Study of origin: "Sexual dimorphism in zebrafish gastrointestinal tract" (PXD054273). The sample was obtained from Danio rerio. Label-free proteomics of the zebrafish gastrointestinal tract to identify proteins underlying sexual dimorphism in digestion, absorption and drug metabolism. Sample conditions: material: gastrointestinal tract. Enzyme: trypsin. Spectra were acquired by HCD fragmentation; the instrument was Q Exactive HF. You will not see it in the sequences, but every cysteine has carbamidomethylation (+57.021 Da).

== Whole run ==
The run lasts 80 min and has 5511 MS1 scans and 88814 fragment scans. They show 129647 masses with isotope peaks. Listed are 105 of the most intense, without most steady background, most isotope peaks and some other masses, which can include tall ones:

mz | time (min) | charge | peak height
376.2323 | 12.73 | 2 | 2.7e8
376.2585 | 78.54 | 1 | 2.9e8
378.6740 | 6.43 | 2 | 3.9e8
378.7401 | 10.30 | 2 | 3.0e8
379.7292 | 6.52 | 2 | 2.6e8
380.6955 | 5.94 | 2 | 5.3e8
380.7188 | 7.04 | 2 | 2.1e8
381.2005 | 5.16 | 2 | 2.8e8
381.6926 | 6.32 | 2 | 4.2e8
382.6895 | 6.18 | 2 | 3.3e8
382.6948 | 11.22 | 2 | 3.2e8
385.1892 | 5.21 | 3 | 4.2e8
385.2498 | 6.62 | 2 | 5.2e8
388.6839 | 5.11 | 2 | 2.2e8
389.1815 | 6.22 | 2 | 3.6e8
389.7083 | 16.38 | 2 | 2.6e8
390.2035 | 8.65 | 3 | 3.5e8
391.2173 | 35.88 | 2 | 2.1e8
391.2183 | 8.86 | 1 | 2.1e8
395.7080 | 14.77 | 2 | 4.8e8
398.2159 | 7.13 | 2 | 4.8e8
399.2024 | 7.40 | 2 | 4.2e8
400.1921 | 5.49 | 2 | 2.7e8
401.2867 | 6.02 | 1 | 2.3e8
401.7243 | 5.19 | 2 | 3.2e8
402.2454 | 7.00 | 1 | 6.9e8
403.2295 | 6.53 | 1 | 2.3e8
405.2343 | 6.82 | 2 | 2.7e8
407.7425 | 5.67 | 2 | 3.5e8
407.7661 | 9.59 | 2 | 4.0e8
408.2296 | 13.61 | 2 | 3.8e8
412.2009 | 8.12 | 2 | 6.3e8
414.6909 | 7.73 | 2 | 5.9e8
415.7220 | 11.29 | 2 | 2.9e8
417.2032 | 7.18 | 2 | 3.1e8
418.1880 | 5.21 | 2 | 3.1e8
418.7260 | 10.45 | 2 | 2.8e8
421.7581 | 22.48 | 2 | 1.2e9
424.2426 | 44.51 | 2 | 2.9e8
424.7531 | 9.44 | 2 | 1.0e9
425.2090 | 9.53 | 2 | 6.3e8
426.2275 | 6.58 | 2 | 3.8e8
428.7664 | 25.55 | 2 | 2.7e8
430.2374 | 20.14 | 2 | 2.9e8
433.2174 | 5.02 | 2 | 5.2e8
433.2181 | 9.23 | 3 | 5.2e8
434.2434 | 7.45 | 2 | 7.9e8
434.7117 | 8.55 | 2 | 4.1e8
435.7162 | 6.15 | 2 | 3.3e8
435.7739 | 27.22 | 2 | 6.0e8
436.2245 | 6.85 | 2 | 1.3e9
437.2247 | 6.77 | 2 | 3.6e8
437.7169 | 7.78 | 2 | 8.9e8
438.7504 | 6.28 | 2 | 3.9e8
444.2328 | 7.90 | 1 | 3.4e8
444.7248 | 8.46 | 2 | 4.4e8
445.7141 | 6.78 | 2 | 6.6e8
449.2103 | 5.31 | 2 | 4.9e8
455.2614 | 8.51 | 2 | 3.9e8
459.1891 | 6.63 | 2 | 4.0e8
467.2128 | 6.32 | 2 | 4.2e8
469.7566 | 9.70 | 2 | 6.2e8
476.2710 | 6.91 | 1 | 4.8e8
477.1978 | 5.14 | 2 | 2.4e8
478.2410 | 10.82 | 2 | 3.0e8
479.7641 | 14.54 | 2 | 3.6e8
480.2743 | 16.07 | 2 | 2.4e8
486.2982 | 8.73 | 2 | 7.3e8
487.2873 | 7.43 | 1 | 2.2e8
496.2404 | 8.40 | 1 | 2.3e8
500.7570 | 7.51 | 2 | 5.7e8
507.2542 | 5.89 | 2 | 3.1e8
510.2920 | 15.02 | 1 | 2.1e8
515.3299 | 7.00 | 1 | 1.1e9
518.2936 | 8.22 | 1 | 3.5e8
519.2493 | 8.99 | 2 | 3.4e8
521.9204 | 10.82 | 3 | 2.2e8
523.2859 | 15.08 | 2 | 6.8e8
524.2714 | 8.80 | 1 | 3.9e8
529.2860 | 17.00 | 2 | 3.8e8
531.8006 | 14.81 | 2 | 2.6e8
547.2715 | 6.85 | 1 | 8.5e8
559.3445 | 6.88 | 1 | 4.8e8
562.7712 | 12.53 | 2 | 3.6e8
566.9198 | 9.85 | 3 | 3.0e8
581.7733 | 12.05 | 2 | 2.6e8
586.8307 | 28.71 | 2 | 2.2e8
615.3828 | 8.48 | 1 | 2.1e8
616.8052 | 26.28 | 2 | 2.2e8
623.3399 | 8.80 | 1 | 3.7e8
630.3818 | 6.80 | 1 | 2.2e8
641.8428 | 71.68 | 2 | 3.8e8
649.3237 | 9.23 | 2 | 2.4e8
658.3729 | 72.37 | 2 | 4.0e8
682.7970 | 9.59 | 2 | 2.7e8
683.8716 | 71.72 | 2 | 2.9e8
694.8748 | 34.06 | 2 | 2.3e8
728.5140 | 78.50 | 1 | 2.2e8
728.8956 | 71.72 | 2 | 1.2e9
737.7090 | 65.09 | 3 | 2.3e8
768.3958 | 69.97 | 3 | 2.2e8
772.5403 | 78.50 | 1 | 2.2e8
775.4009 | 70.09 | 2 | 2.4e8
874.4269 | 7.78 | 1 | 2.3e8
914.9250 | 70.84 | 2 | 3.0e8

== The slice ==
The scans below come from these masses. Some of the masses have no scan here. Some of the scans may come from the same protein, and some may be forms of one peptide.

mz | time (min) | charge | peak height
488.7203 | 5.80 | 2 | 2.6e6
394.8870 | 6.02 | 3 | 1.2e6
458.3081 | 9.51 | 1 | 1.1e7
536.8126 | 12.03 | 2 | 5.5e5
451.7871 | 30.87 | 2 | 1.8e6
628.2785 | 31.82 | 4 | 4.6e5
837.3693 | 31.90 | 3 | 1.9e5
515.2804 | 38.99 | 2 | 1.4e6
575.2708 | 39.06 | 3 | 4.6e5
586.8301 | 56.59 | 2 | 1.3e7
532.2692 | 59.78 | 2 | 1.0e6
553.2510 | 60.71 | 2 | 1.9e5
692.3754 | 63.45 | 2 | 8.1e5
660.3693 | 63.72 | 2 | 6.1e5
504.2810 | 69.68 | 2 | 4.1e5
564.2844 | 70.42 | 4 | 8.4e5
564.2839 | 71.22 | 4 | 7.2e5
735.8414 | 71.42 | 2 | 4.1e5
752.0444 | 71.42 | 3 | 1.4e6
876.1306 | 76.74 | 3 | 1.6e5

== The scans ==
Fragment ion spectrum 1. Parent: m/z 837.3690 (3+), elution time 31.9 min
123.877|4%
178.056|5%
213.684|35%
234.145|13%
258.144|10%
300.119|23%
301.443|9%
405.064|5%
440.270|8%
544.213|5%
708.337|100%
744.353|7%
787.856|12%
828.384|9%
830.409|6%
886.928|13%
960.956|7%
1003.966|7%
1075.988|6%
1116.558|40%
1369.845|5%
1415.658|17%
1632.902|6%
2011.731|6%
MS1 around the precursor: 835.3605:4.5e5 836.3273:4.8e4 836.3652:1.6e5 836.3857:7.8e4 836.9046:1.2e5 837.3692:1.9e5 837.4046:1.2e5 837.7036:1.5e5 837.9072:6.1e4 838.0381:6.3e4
Possible peptides: {"EDDGSSFVVSGAGVEEDSSTDHRK": "90%"}
Labelled peaks: 440.270 [y3], 744.353 [y14++], 787.856 [y15++], 828.384 [y16-H2O++], 830.409 [y7], 886.928 [y17++], 1003.966 [y19++], 1075.988 [y21++]

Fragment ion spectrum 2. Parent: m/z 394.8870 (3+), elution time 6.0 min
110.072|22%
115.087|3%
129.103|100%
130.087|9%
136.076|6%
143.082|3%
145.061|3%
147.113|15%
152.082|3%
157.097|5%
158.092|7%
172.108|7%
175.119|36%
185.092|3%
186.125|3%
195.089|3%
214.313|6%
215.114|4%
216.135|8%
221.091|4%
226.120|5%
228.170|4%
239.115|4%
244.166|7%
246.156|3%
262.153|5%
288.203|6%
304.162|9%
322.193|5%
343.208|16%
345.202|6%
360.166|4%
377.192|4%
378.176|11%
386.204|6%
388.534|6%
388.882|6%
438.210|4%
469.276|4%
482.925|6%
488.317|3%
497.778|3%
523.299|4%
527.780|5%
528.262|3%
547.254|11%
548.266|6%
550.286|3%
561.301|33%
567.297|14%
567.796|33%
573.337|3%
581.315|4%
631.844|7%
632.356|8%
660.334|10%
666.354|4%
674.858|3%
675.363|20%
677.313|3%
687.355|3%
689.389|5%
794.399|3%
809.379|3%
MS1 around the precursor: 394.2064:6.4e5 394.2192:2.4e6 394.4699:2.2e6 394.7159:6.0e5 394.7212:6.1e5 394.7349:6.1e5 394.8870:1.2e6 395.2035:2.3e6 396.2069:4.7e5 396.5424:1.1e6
Possible peptides: {"HGDKIEEVKK": "90%"}
Labelled peaks: 110.072 [immonium H], 129.103 [y1-H2O], 130.087 [y1-NH3], 147.113 [y1], 195.089 [b2], 388.882 [precursor-H2O+++], 438.210 [b4], 523.299 [y9++], 632.356 [y5], 809.379 [b7]

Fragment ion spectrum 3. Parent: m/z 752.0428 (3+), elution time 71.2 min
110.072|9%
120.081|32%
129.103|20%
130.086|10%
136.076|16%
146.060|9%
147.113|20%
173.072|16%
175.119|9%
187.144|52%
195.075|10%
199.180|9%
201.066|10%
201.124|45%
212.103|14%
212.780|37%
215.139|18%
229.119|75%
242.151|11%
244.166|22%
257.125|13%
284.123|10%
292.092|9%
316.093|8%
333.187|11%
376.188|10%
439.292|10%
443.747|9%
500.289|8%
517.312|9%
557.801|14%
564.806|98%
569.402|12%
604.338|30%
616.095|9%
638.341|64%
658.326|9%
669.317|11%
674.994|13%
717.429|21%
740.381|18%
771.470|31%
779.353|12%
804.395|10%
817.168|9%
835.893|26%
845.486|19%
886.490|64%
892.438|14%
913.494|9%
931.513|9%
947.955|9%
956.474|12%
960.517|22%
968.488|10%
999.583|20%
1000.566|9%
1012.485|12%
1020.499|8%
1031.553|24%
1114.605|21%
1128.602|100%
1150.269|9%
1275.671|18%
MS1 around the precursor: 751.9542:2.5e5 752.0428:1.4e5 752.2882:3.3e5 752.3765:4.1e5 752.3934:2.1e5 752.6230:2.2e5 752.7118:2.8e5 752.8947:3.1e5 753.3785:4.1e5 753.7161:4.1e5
Possible peptides: {"TLQQILEAEKEM(ox)HGAEWPK": "90%"}
Labelled peaks: 110.072 [immonium H], 129.103 [y1-H2O], 130.086 [y1-NH3], 147.113 [y1], 187.144 [a2], 215.139 [b2], 244.166 [y2], 779.353 [y13++], 804.395 [b14-NH3++], 835.893 [y14++], 892.438 [y15++], 947.955 [y16-NH3++], 956.474 [y16++], 1020.499 [y17++]
Probably co-isolated: VEFPADQLSALTGR, charge 2, m/z 752.40; its peaks: 175.119 [y1], 229.119 [b2], 333.187 [y3], 376.188 [b3], 517.312 [y5], 604.338 [y6], 717.429 [y7], 845.486 [y8], 960.517 [y9], 1031.553 [y10], 1128.602 [y11], 1275.671 [y12]

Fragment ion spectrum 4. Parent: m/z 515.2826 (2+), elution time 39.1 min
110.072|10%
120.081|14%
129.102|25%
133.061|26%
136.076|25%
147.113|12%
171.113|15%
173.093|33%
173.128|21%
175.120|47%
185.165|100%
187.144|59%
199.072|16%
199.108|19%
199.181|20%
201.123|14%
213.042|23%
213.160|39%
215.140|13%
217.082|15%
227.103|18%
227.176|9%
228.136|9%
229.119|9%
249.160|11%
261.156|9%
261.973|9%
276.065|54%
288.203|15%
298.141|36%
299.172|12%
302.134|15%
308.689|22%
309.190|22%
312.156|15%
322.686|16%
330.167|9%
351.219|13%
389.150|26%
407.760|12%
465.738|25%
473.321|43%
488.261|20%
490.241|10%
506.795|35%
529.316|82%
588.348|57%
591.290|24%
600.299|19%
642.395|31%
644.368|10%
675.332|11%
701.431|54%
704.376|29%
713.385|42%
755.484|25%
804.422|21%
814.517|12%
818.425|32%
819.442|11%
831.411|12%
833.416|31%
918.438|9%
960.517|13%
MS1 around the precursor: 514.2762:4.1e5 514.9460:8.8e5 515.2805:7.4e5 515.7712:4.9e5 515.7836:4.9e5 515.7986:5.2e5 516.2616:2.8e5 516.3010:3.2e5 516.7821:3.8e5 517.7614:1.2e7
Possible peptides: {"IAGGIDLENK": "45%"}
Labelled peaks: 129.102 [y1-H2O], 147.113 [y1], 261.156 [y2], 299.172 [b4], 600.299 [y5-H2O], 713.385 [y6-H2O]

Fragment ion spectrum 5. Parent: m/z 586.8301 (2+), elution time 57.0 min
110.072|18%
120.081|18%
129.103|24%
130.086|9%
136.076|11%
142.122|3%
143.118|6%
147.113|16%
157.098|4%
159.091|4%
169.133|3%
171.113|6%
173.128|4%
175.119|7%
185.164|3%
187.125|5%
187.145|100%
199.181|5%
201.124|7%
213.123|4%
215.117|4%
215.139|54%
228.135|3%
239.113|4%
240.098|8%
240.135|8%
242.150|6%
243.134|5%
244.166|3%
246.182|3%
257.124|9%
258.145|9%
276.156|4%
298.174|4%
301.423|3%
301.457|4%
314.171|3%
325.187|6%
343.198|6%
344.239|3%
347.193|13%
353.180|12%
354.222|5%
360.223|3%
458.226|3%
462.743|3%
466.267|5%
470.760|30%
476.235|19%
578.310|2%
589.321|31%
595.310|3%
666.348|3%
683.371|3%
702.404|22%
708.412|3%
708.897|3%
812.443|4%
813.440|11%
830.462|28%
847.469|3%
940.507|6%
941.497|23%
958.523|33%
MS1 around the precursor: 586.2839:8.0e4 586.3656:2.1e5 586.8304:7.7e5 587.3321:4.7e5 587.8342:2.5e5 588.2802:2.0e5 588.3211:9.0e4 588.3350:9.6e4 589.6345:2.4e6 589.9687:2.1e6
Possible peptides: {"TLQQILEAEK": "99%"}
Labelled peaks: 129.103 [y1-H2O], 130.086 [y1-NH3], 147.113 [y1], 187.145 [a2], 215.139 [b2], 242.150 [LQ internal], 243.134 [LE internal], 257.124 [QQ internal], 258.145 [y2-H2O], 276.156 [y2], 314.171 [LEA internal], 325.187 [b3-H2O], 343.198 [b3], 347.193 [y3], 458.226 [y4-H2O], 470.760 [y8-H2O++], 476.235 [y4], 589.321 [y5], 702.404 [y6], 813.440 [y7-NH3], 830.462 [y7], 940.507 [y8-H2O], 941.497 [y8-NH3], 958.523 [y8]

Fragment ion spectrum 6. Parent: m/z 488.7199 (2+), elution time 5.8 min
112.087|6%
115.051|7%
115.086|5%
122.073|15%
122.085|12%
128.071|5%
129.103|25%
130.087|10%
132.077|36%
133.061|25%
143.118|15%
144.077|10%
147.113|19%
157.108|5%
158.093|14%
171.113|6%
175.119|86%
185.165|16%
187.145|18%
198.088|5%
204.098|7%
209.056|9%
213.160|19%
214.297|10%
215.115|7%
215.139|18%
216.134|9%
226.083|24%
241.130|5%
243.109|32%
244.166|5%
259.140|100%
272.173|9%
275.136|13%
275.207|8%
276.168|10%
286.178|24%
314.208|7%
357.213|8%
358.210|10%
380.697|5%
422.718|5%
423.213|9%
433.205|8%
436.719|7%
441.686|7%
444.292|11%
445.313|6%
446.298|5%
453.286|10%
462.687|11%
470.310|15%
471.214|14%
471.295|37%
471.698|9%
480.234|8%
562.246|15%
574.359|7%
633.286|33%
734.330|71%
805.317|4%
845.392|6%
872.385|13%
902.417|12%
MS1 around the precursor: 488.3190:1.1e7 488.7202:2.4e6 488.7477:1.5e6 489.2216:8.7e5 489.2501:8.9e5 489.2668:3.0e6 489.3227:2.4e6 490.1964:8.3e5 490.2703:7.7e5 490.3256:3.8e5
Possible peptides: {"NQTAEREE": "98%"}
Labelled peaks: 112.087 [immonium R-NH3], 215.115 [a2], 226.083 [b2-NH3], 243.109 [b2], 433.205 [y3], 562.246 [y4], 633.286 [y5], 734.330 [y6]

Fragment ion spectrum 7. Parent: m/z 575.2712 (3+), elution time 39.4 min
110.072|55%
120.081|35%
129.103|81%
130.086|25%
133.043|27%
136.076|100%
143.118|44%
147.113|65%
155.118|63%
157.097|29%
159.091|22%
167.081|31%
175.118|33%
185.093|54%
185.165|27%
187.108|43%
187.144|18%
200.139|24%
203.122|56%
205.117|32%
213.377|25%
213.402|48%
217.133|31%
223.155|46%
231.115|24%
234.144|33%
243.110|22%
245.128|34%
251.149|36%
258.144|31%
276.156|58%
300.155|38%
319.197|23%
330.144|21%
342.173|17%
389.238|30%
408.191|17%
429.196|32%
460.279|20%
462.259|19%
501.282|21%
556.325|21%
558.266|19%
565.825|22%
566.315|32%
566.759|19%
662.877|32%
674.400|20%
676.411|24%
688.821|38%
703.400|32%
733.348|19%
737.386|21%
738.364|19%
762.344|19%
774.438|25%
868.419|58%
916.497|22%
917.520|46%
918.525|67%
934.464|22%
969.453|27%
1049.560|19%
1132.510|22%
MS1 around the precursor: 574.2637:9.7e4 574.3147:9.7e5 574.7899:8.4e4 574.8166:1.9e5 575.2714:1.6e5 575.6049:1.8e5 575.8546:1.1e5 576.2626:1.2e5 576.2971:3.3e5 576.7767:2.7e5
Possible peptides: {"PSYPFYTPHEADTAK": "99%"}
Labelled peaks: 110.072 [immonium H], 120.081 [immonium F], 129.103 [y1-H2O], 130.086 [y1-NH3], 136.076 [immonium Y], 147.113 [y1], 157.097 [a2], 167.081 [b2-H2O], 185.093 [b2], 200.139 [y2-H2O], 319.197 [y3], 330.144 [b3-H2O], 408.191 [YPF internal], 566.759 [y10++], 688.821 [y12++], 868.419 [y8], 969.453 [y9], 1132.510 [y10]

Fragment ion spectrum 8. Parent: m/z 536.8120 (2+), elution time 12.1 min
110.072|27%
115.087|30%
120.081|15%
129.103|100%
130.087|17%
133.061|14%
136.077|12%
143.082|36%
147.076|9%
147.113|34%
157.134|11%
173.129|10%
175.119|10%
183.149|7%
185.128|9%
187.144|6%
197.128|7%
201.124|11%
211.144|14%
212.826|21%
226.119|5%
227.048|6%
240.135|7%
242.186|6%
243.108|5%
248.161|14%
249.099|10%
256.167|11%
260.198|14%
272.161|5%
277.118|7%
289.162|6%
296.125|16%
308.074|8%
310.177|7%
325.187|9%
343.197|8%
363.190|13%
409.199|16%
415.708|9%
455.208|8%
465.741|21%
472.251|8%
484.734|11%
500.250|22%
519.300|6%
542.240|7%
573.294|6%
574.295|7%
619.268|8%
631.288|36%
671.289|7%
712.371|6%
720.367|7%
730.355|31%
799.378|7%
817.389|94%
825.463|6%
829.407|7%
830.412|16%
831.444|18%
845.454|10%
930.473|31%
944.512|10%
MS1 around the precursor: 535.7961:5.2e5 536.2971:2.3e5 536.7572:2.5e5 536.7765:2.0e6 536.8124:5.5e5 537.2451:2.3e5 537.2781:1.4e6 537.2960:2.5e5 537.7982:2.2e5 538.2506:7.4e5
Possible peptides: {"KVCNPIITK": "80%"}
Labelled peaks: 129.103 [y1-H2O], 130.087 [y1-NH3], 147.113 [y1], 211.144 [b2-NH3], 243.108 [b4-NH3++], 248.161 [y2], 712.371 [b6], 825.463 [b7], 845.454 [y7], 944.512 [y8]

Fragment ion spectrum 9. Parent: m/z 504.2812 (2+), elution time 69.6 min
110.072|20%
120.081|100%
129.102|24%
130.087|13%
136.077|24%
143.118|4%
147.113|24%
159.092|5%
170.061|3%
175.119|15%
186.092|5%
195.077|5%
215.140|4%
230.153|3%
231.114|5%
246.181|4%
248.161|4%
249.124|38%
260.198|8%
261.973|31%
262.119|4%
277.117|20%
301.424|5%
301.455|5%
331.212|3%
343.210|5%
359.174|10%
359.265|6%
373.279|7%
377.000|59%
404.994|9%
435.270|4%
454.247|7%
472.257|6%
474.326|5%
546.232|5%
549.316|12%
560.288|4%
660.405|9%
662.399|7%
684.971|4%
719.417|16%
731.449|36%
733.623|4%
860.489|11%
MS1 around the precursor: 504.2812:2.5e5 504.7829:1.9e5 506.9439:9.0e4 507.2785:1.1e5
Possible peptides: {"FEAWTLIK": "99%"}
Labelled peaks: 120.081 [immonium F], 129.102 [y1-H2O], 130.087 [y1-NH3], 147.113 [y1], 159.092 [immonium W], 215.140 [TL internal], 249.124 [a2], 260.198 [y2], 277.117 [b2], 359.174 [AWT internal], 373.279 [y3], 472.257 [AWTL internal], 474.326 [y4], 660.405 [y5], 731.449 [y6], 860.489 [y7]

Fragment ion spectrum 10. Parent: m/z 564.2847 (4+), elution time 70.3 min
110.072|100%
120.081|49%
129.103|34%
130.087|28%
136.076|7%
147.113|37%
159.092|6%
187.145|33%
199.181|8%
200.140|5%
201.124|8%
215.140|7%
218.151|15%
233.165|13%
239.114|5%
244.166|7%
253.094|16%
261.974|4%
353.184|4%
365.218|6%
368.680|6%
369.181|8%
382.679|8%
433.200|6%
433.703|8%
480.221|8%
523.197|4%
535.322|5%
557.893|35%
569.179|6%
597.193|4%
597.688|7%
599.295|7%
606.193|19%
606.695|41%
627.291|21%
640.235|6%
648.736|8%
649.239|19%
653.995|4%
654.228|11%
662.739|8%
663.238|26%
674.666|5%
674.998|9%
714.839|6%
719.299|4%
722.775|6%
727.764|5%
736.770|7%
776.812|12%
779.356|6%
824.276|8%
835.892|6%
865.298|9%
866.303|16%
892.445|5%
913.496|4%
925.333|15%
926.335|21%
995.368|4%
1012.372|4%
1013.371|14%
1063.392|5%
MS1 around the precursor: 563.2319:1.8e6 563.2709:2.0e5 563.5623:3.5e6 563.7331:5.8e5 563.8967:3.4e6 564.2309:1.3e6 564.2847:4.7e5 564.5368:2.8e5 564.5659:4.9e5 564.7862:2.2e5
Same neutral mass as scan 3, at another charge. Recurring here: scan 3's b2, y1, y2, y13++, y14++ and y15++.
Possible peptides: {"TLQQILEAEKEM(ox)HGAEWPK": "90%"}
Labelled peaks: 110.072 [immonium H], 129.103 [y1-H2O], 130.087 [y1-NH3], 147.113 [y1], 159.092 [immonium W], 187.145 [a2], 215.140 [b2], 244.166 [y2], 714.839 [y12++], 779.356 [y13++], 835.892 [y14++], 892.445 [y15++]

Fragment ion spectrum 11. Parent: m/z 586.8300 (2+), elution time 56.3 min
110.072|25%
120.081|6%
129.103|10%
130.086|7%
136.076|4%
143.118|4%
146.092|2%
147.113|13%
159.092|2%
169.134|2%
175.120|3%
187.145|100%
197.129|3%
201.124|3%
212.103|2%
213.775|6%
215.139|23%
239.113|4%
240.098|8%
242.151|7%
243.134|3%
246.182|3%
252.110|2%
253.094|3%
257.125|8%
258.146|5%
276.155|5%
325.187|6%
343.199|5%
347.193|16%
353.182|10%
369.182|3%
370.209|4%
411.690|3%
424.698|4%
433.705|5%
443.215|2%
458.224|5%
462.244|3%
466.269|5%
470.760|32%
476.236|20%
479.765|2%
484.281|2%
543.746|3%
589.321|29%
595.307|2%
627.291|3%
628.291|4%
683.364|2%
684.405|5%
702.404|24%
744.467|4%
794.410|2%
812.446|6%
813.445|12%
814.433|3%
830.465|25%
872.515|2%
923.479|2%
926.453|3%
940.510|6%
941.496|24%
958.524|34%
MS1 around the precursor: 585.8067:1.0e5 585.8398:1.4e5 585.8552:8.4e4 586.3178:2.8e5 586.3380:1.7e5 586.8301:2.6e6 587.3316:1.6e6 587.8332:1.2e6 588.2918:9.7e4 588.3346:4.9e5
The same precursor as scan 5. Shared peaks include scan 5's y1, y2, y3, y4, y5, y6, y7 and y8.
Possible peptides: {"TLQQILEAEK": "99%"}
Labelled peaks: 129.103 [y1-H2O], 130.086 [y1-NH3], 147.113 [y1], 187.145 [a2], 197.129 [b2-H2O], 215.139 [b2], 242.151 [LQ internal], 243.134 [LE internal], 257.125 [QQ internal], 258.146 [y2-H2O], 276.155 [y2], 325.187 [b3-H2O], 343.199 [b3], 347.193 [y3], 370.209 [LQQ internal], 443.215 [LEAE internal], 458.224 [y4-H2O], 470.760 [y8-H2O++], 476.236 [y4], 479.765 [y8++], 484.281 [QILE internal], 589.321 [y5], 702.404 [y6], 812.446 [y7-H2O], 830.465 [y7], 940.510 [y8-H2O], 941.496 [y8-NH3], 958.524 [y8]

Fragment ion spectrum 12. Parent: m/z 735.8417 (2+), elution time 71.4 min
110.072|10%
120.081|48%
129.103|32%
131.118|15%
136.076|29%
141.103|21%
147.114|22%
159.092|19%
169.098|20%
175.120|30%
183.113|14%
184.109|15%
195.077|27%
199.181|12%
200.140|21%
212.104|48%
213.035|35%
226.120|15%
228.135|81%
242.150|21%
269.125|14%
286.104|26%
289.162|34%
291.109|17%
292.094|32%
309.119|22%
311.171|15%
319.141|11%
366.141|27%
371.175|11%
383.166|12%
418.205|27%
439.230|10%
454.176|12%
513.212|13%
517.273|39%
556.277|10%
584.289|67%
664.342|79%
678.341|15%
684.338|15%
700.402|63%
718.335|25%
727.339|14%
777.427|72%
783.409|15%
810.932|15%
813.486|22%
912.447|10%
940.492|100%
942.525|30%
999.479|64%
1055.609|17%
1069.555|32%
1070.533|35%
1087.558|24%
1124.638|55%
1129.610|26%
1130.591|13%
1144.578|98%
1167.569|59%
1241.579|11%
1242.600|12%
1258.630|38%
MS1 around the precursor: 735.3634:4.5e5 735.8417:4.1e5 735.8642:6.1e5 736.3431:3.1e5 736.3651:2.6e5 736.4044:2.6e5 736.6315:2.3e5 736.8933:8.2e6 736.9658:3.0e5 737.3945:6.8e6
Possible peptides: {"DSTPASEVQDFFK": "99%"}
Labelled peaks: 120.081 [immonium F], 129.103 [y1-H2O], 147.114 [y1], 286.104 [b3-H2O], 556.277 [y4], 584.289 [y10++], 684.338 [y5], 727.339 [precursor-NH3++], 783.409 [y6], 912.447 [y7], 999.479 [y8], 1167.569 [y10]
Probably co-isolated: NPNGFYLFVEGGR, charge 2, m/z 735.36; its peaks: 175.120 [y1], 212.104 [b2], 289.162 [y3], 383.166 [b4], 418.205 [y4], 517.273 [y5], 664.342 [y6], 777.427 [y7], 940.492 [y8], 1087.558 [y9], 1144.578 [y10], 1258.630 [y11]

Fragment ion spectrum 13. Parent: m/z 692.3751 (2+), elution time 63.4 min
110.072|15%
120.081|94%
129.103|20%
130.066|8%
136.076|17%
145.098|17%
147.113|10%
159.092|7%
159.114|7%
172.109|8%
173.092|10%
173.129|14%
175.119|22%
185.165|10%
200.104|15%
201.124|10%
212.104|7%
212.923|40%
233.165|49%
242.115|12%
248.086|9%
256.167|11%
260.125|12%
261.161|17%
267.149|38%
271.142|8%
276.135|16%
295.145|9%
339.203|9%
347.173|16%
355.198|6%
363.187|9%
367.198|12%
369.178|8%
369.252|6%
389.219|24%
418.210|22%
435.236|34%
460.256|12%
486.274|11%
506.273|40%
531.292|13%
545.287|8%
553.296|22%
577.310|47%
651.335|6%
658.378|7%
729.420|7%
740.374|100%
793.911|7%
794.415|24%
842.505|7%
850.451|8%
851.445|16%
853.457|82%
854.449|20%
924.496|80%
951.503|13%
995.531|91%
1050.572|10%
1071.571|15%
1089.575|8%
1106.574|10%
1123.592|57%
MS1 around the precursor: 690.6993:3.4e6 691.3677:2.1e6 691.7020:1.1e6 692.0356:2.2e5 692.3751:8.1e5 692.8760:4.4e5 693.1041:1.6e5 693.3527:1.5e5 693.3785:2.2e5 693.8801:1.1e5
Possible peptides: {"LFQAALYAAPYR": "99%"}
Labelled peaks: 120.081 [immonium F], 136.076 [immonium Y], 172.109 [QA-CO internal], 175.119 [y1], 200.104 [QA internal], 233.165 [a2], 256.167 [AAL internal], 261.161 [b2], 271.142 [QAA internal], 276.135 [FQ internal], 347.173 [FQA internal], 389.219 [b3], 418.210 [y3-NH3], 435.236 [y3], 460.256 [b4], 506.273 [y4], 531.292 [b5], 577.310 [y5], 740.374 [y6], 853.457 [y7], 924.496 [y8], 995.531 [y9], 1106.574 [y10-NH3], 1123.592 [y10]

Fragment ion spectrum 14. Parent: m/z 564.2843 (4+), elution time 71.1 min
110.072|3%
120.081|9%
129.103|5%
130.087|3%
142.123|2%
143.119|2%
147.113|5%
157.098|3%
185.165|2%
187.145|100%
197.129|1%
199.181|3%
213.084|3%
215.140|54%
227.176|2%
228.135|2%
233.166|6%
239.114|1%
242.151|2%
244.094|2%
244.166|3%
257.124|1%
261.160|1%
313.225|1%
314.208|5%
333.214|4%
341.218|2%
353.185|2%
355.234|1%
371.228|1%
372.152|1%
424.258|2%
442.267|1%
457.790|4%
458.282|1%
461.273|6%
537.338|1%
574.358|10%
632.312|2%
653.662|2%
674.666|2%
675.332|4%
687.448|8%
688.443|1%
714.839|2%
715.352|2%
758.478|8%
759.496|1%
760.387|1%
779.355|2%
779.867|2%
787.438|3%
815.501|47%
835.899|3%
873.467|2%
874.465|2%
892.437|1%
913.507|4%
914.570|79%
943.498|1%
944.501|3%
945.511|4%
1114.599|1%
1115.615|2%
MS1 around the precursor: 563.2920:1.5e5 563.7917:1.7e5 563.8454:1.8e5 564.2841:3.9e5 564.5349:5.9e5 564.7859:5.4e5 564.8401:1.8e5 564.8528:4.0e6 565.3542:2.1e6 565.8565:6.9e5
Same neutral mass as scan 3, at another charge and at about the same time. The peaks in common include that scan's b2, y1, y2, y13++, y14++ and y15++.
Possible peptides: {"TLQQILEAEKEM(ox)HGAEWPK": "90%"}
Labelled peaks: 110.072 [immonium H], 129.103 [y1-H2O], 130.087 [y1-NH3], 147.113 [y1], 187.145 [a2], 197.129 [b2-H2O], 215.140 [b2], 244.166 [y2], 355.234 [QIL internal], 714.839 [y12++], 779.355 [y13++], 835.899 [y14++], 892.437 [y15++]
Probably co-isolated: TIVGALIQSVK, charge 2, m/z 564.85; its peaks: 314.208 [b3], 333.214 [y3], 371.228 [b4], 442.267 [b5], 461.273 [y4], 574.358 [y5], 758.478 [y7], 815.501 [y8], 914.570 [y9]

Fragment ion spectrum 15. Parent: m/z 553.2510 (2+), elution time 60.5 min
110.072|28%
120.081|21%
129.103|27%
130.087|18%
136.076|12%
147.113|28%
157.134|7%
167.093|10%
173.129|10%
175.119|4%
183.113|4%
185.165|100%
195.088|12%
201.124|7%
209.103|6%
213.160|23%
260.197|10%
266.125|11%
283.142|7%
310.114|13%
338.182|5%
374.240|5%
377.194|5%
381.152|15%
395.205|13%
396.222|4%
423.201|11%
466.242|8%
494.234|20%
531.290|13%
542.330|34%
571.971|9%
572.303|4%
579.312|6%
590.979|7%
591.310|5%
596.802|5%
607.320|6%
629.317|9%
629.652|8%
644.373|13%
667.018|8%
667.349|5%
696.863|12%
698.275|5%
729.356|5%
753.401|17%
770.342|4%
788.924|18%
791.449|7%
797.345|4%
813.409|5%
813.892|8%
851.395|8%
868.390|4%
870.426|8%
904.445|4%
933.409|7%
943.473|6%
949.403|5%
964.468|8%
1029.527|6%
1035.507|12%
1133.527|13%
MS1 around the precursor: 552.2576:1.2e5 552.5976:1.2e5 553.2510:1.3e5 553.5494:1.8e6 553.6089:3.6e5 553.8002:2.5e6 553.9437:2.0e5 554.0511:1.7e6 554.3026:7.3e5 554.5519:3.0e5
Possible peptides: {"GVDFSFDYR": "50%"}
Labelled peaks: 120.081 [immonium F], 129.103 [a2], 136.076 [immonium Y], 175.119 [y1], 338.182 [y2], 949.403 [y7]

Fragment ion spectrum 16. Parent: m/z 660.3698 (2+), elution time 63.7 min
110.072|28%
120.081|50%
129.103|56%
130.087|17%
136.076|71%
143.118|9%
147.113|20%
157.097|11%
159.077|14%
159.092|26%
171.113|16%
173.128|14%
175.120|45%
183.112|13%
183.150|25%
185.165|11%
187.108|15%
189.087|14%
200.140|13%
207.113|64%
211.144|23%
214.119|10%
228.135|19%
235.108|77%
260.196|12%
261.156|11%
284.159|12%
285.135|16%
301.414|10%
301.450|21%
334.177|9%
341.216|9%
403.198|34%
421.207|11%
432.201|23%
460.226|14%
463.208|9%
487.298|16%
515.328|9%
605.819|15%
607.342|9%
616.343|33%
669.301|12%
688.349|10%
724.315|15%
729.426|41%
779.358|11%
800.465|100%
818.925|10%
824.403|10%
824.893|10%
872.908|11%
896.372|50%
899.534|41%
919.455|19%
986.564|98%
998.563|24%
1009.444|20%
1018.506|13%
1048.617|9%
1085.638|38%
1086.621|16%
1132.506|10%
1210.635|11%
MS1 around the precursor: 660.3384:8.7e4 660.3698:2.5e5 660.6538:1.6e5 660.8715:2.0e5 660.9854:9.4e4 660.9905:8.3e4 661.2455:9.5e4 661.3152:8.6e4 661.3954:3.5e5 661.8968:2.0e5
Possible peptides: {"AYVSVALEQIAR": "99%"}
Labelled peaks: 136.076 [immonium Y], 143.118 [VA-CO internal], 171.113 [VA internal], 175.120 [y1], 187.108 [VS internal], 207.113 [a2], 235.108 [b2], 334.177 [b3], 403.198 [b4-H2O], 421.207 [b4], 487.298 [y4], 616.343 [y5], 729.426 [y6], 800.465 [y7], 899.534 [y8], 986.564 [y9], 1085.638 [y10]

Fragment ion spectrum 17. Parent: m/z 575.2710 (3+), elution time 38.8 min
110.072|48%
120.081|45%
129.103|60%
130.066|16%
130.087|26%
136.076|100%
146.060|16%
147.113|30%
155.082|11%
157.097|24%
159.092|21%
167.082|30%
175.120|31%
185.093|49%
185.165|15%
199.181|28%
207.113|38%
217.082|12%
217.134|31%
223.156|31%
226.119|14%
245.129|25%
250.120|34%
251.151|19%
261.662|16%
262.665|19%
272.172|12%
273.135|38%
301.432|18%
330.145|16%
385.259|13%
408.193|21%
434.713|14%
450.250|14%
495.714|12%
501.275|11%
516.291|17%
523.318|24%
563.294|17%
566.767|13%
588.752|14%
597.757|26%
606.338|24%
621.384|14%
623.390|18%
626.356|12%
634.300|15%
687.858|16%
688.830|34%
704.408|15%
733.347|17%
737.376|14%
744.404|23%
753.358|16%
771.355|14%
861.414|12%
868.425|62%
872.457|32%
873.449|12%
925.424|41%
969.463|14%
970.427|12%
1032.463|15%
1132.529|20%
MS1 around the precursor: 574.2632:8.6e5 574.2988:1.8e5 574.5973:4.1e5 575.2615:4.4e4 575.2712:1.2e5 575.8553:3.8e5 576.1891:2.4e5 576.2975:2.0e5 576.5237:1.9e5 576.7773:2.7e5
The same precursor as scan 7. Recurring here: scan 7's b2, y1, y8, y9, y10, y10++ and y12++.
Possible peptides: {"PSYPFYTPHEADTAK": "99%"}
Labelled peaks: 110.072 [immonium H], 120.081 [immonium F], 129.103 [y1-H2O], 130.087 [y1-NH3], 136.076 [immonium Y], 147.113 [y1], 157.097 [a2], 167.082 [b2-H2O], 185.093 [b2], 330.145 [b3-H2O], 408.193 [YPF internal], 434.713 [y8++], 566.767 [y10++], 634.300 [y6], 688.830 [y12++], 753.358 [y7-H2O], 771.355 [y7], 868.425 [y8], 969.463 [y9], 1132.529 [y10]

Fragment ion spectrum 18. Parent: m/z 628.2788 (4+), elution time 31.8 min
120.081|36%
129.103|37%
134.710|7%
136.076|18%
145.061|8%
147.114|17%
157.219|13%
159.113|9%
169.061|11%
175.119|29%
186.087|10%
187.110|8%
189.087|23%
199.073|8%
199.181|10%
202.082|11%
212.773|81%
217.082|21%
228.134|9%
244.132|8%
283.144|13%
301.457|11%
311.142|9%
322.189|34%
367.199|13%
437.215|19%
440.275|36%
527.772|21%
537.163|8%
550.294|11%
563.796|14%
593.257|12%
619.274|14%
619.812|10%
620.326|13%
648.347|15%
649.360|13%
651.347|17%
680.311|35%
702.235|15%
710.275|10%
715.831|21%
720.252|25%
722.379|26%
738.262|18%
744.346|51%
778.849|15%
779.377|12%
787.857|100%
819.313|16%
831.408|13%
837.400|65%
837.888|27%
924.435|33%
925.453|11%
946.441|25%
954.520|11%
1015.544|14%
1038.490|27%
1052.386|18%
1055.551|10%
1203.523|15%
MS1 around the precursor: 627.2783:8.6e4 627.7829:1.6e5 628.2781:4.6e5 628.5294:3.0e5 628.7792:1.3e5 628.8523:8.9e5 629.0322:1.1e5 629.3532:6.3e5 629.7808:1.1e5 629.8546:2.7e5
Same neutral mass as scan 1, in a different charge state and at about the same time. The peaks in common include scan 1's y3, y14++ and y15++.
Possible peptides: {"EDDGSSFVVSGAGVEEDSSTDHRK": "90%"}
Labelled peaks: 120.081 [immonium F], 129.103 [y1-H2O], 145.061 [GS internal], 147.114 [y1], 159.113 [VS-CO internal], 186.087 [GAG internal], 187.110 [VS internal], 189.087 [ST internal], 217.082 [a2], 228.134 [AGV internal], 244.132 [VSG internal], 440.275 [y3], 593.257 [y10-H2O++], 680.311 [y12++], 715.831 [y13++], 720.252 [b7-H2O], 738.262 [b7], 744.346 [y14++], 778.849 [y15-H2O++], 787.857 [y15++], 819.313 [b8-H2O], 837.400 [y16++], 1038.490 [y20-H2O++], 1203.523 [y10]

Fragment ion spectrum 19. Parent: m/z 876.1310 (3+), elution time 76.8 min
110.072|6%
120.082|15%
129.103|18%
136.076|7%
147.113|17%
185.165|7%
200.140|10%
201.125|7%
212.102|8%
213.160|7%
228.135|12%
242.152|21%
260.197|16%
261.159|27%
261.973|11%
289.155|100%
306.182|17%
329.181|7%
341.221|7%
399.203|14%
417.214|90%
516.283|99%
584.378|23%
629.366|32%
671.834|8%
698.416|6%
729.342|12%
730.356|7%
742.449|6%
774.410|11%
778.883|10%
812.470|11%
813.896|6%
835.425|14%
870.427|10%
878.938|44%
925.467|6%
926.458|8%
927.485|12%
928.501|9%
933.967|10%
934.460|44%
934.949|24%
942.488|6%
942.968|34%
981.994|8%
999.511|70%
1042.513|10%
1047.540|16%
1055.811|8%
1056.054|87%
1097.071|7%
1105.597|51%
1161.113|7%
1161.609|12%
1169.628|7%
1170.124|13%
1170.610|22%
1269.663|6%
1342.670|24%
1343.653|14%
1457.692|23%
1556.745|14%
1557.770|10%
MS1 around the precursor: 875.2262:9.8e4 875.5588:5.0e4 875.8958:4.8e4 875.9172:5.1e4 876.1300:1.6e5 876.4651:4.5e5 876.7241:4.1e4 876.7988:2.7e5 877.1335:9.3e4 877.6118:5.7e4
Possible peptides: {"(fo)-FIQVLLQSLVDGDKDDNNPNLIK": "70%"}
Labelled peaks: 120.082 [immonium F], 129.103 [y1-H2O], 147.113 [y1], 185.165 [VL-CO internal], 200.140 [QV-CO internal], 201.125 [SL internal], 212.102 [NP internal], 213.160 [VL internal], 228.135 [QV internal], 242.152 [IQ internal], 260.197 [y2], 261.159 [a2], 289.155 [b2], 329.181 [LQS internal], 341.221 [IQV internal], 399.203 [b3-H2O], 417.214 [b3], 516.283 [b4], 584.378 [y5], 629.366 [b5], 671.834 [y12++], 698.416 [y6], 729.342 [y13++], 742.449 [b6], 778.883 [y14++], 812.470 [y7], 835.425 [y15++], 870.427 [y16-NH3++], 878.938 [y16++], 927.485 [y8], 933.967 [y17-H2O++], 934.460 [y17-NH3++], 942.968 [y17++], 999.511 [y18++], 1042.513 [y9], 1047.540 [y19-NH3++], 1056.054 [y19++], 1097.071 [y20-NH3++], 1105.597 [y20++], 1161.113 [y21-NH3++], 1161.609 [y21-NH3++ 13C], 1169.628 [y21++], 1170.124 [y21++ 13C], 1170.610 [y10], 1342.670 [y12], 1457.692 [y13], 1556.745 [y14]

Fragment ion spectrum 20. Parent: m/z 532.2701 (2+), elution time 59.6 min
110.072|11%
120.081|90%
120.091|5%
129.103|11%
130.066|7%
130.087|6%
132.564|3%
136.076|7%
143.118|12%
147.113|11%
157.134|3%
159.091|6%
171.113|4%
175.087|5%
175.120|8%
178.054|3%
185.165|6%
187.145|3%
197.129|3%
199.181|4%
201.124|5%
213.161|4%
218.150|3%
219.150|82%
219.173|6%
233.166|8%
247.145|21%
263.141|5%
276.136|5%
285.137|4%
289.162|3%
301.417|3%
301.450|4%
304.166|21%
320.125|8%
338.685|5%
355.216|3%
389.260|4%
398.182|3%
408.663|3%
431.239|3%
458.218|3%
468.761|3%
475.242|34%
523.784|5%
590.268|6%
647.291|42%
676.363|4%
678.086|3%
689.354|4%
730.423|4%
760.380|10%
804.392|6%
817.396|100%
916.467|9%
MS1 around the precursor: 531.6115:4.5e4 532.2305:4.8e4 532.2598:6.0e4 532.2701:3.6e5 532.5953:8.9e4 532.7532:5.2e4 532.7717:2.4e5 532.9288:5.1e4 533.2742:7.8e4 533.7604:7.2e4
Possible peptides: {"FVGIGDWGGR": "99%"}
Labelled peaks: 120.081 [immonium F], 143.118 [GI-CO internal], 159.091 [immonium W], 171.113 [GI internal], 175.120 [y1], 219.150 [a2], 247.145 [b2], 289.162 [y3], 304.166 [b3], 458.218 [y4-NH3], 475.242 [y4], 590.268 [y5], 647.291 [y6], 760.380 [y7], 817.396 [y8], 916.467 [y9]

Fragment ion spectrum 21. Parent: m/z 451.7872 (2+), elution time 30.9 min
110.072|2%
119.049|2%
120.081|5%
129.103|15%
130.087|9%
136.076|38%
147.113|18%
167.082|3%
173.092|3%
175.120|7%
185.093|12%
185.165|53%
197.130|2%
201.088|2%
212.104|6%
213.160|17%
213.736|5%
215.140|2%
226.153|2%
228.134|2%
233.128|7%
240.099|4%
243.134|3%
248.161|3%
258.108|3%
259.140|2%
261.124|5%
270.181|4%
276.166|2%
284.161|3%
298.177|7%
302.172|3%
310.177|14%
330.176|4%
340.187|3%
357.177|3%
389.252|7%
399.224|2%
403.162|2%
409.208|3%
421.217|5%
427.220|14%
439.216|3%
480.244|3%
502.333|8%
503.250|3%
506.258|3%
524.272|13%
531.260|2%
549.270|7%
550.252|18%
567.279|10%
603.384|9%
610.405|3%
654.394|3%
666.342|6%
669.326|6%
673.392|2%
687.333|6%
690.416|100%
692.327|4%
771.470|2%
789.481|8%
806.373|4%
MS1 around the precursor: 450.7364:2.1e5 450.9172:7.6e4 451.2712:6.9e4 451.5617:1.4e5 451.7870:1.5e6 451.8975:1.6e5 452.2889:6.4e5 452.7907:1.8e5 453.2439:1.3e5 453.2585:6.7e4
Possible peptides: {"LVSTLITR": "90%"}
Labelled peaks: 175.120 [y1], 185.165 [a2], 197.130 [TL-H2O internal], 213.160 [b2], 215.140 [TL internal], 259.140 [y2-NH3], 276.166 [y2], 284.161 [STL-H2O internal], 302.172 [STL internal], 389.252 [y3], 502.333 [y4], 603.384 [y5], 673.392 [y6-NH3], 690.416 [y6], 771.470 [y7-H2O], 789.481 [y7]

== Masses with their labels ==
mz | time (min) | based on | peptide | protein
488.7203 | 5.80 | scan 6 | NQTAEREE | hspa8
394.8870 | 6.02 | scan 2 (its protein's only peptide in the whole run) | HGDKIEEVKK | srrt (rests on one peptide)
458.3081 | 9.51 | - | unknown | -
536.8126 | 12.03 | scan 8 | KVCNPIITK (uncertain) | hspa8, if the peptide is right
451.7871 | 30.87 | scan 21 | LVSTLITR | ipo9
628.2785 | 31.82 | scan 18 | EDDGSSFVVSGAGVEEDSSTDHRK | acp5b
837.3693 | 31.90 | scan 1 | EDDGSSFVVSGAGVEEDSSTDHRK | acp5b
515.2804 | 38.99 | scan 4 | IAGGIDLENK (only a guess) | il16, if the peptide is right
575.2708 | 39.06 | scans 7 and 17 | PSYPFYTPHEADTAK | acp5b
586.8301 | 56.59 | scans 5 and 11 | TLQQILEAEK | gltp
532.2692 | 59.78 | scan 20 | FVGIGDWGGR | acp5b
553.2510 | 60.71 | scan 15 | GVDFSFDYR (uncertain) | pdia4, if the peptide is right
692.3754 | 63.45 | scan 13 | LFQAALYAAPYR | gltp
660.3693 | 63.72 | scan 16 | AYVSVALEQIAR | ipo9
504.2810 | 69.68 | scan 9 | FEAWTLIK | il16
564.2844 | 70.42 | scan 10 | TLQQILEAEKEM(ox)HGAEWPK | gltp
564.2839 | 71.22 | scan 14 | TLQQILEAEKEM(ox)HGAEWPK | gltp
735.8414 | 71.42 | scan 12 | DSTPASEVQDFFK | pdia4
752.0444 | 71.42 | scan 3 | TLQQILEAEKEM(ox)HGAEWPK | gltp
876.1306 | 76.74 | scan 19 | (fo)-FIQVLLQSLVDGDKDDNNPNLIK (uncertain) | gltp, if the peptide is right

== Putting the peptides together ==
- Scans 1, 7, 17, 18 and 20: 3 peptides of Tartrate-resistant acid phosphatase type 5 (acp5b, Q6DHF5). These scans cover residues 31-55 and 250-273 of its 327 residues.
- Scans 3, 5, 10, 11, 13 and 14: 3 peptides of Glycolipid transfer protein (gltp, A2BG43). These scans cover residues 69-87 and 147-158 of its 209 residues. Scan 19 may belong here too.
- Scans 16 and 21: 2 peptides of Importin-9 (ipo9, Q6PCR2). These scans cover residues 721-732 and 768-775 of its 1043 residues.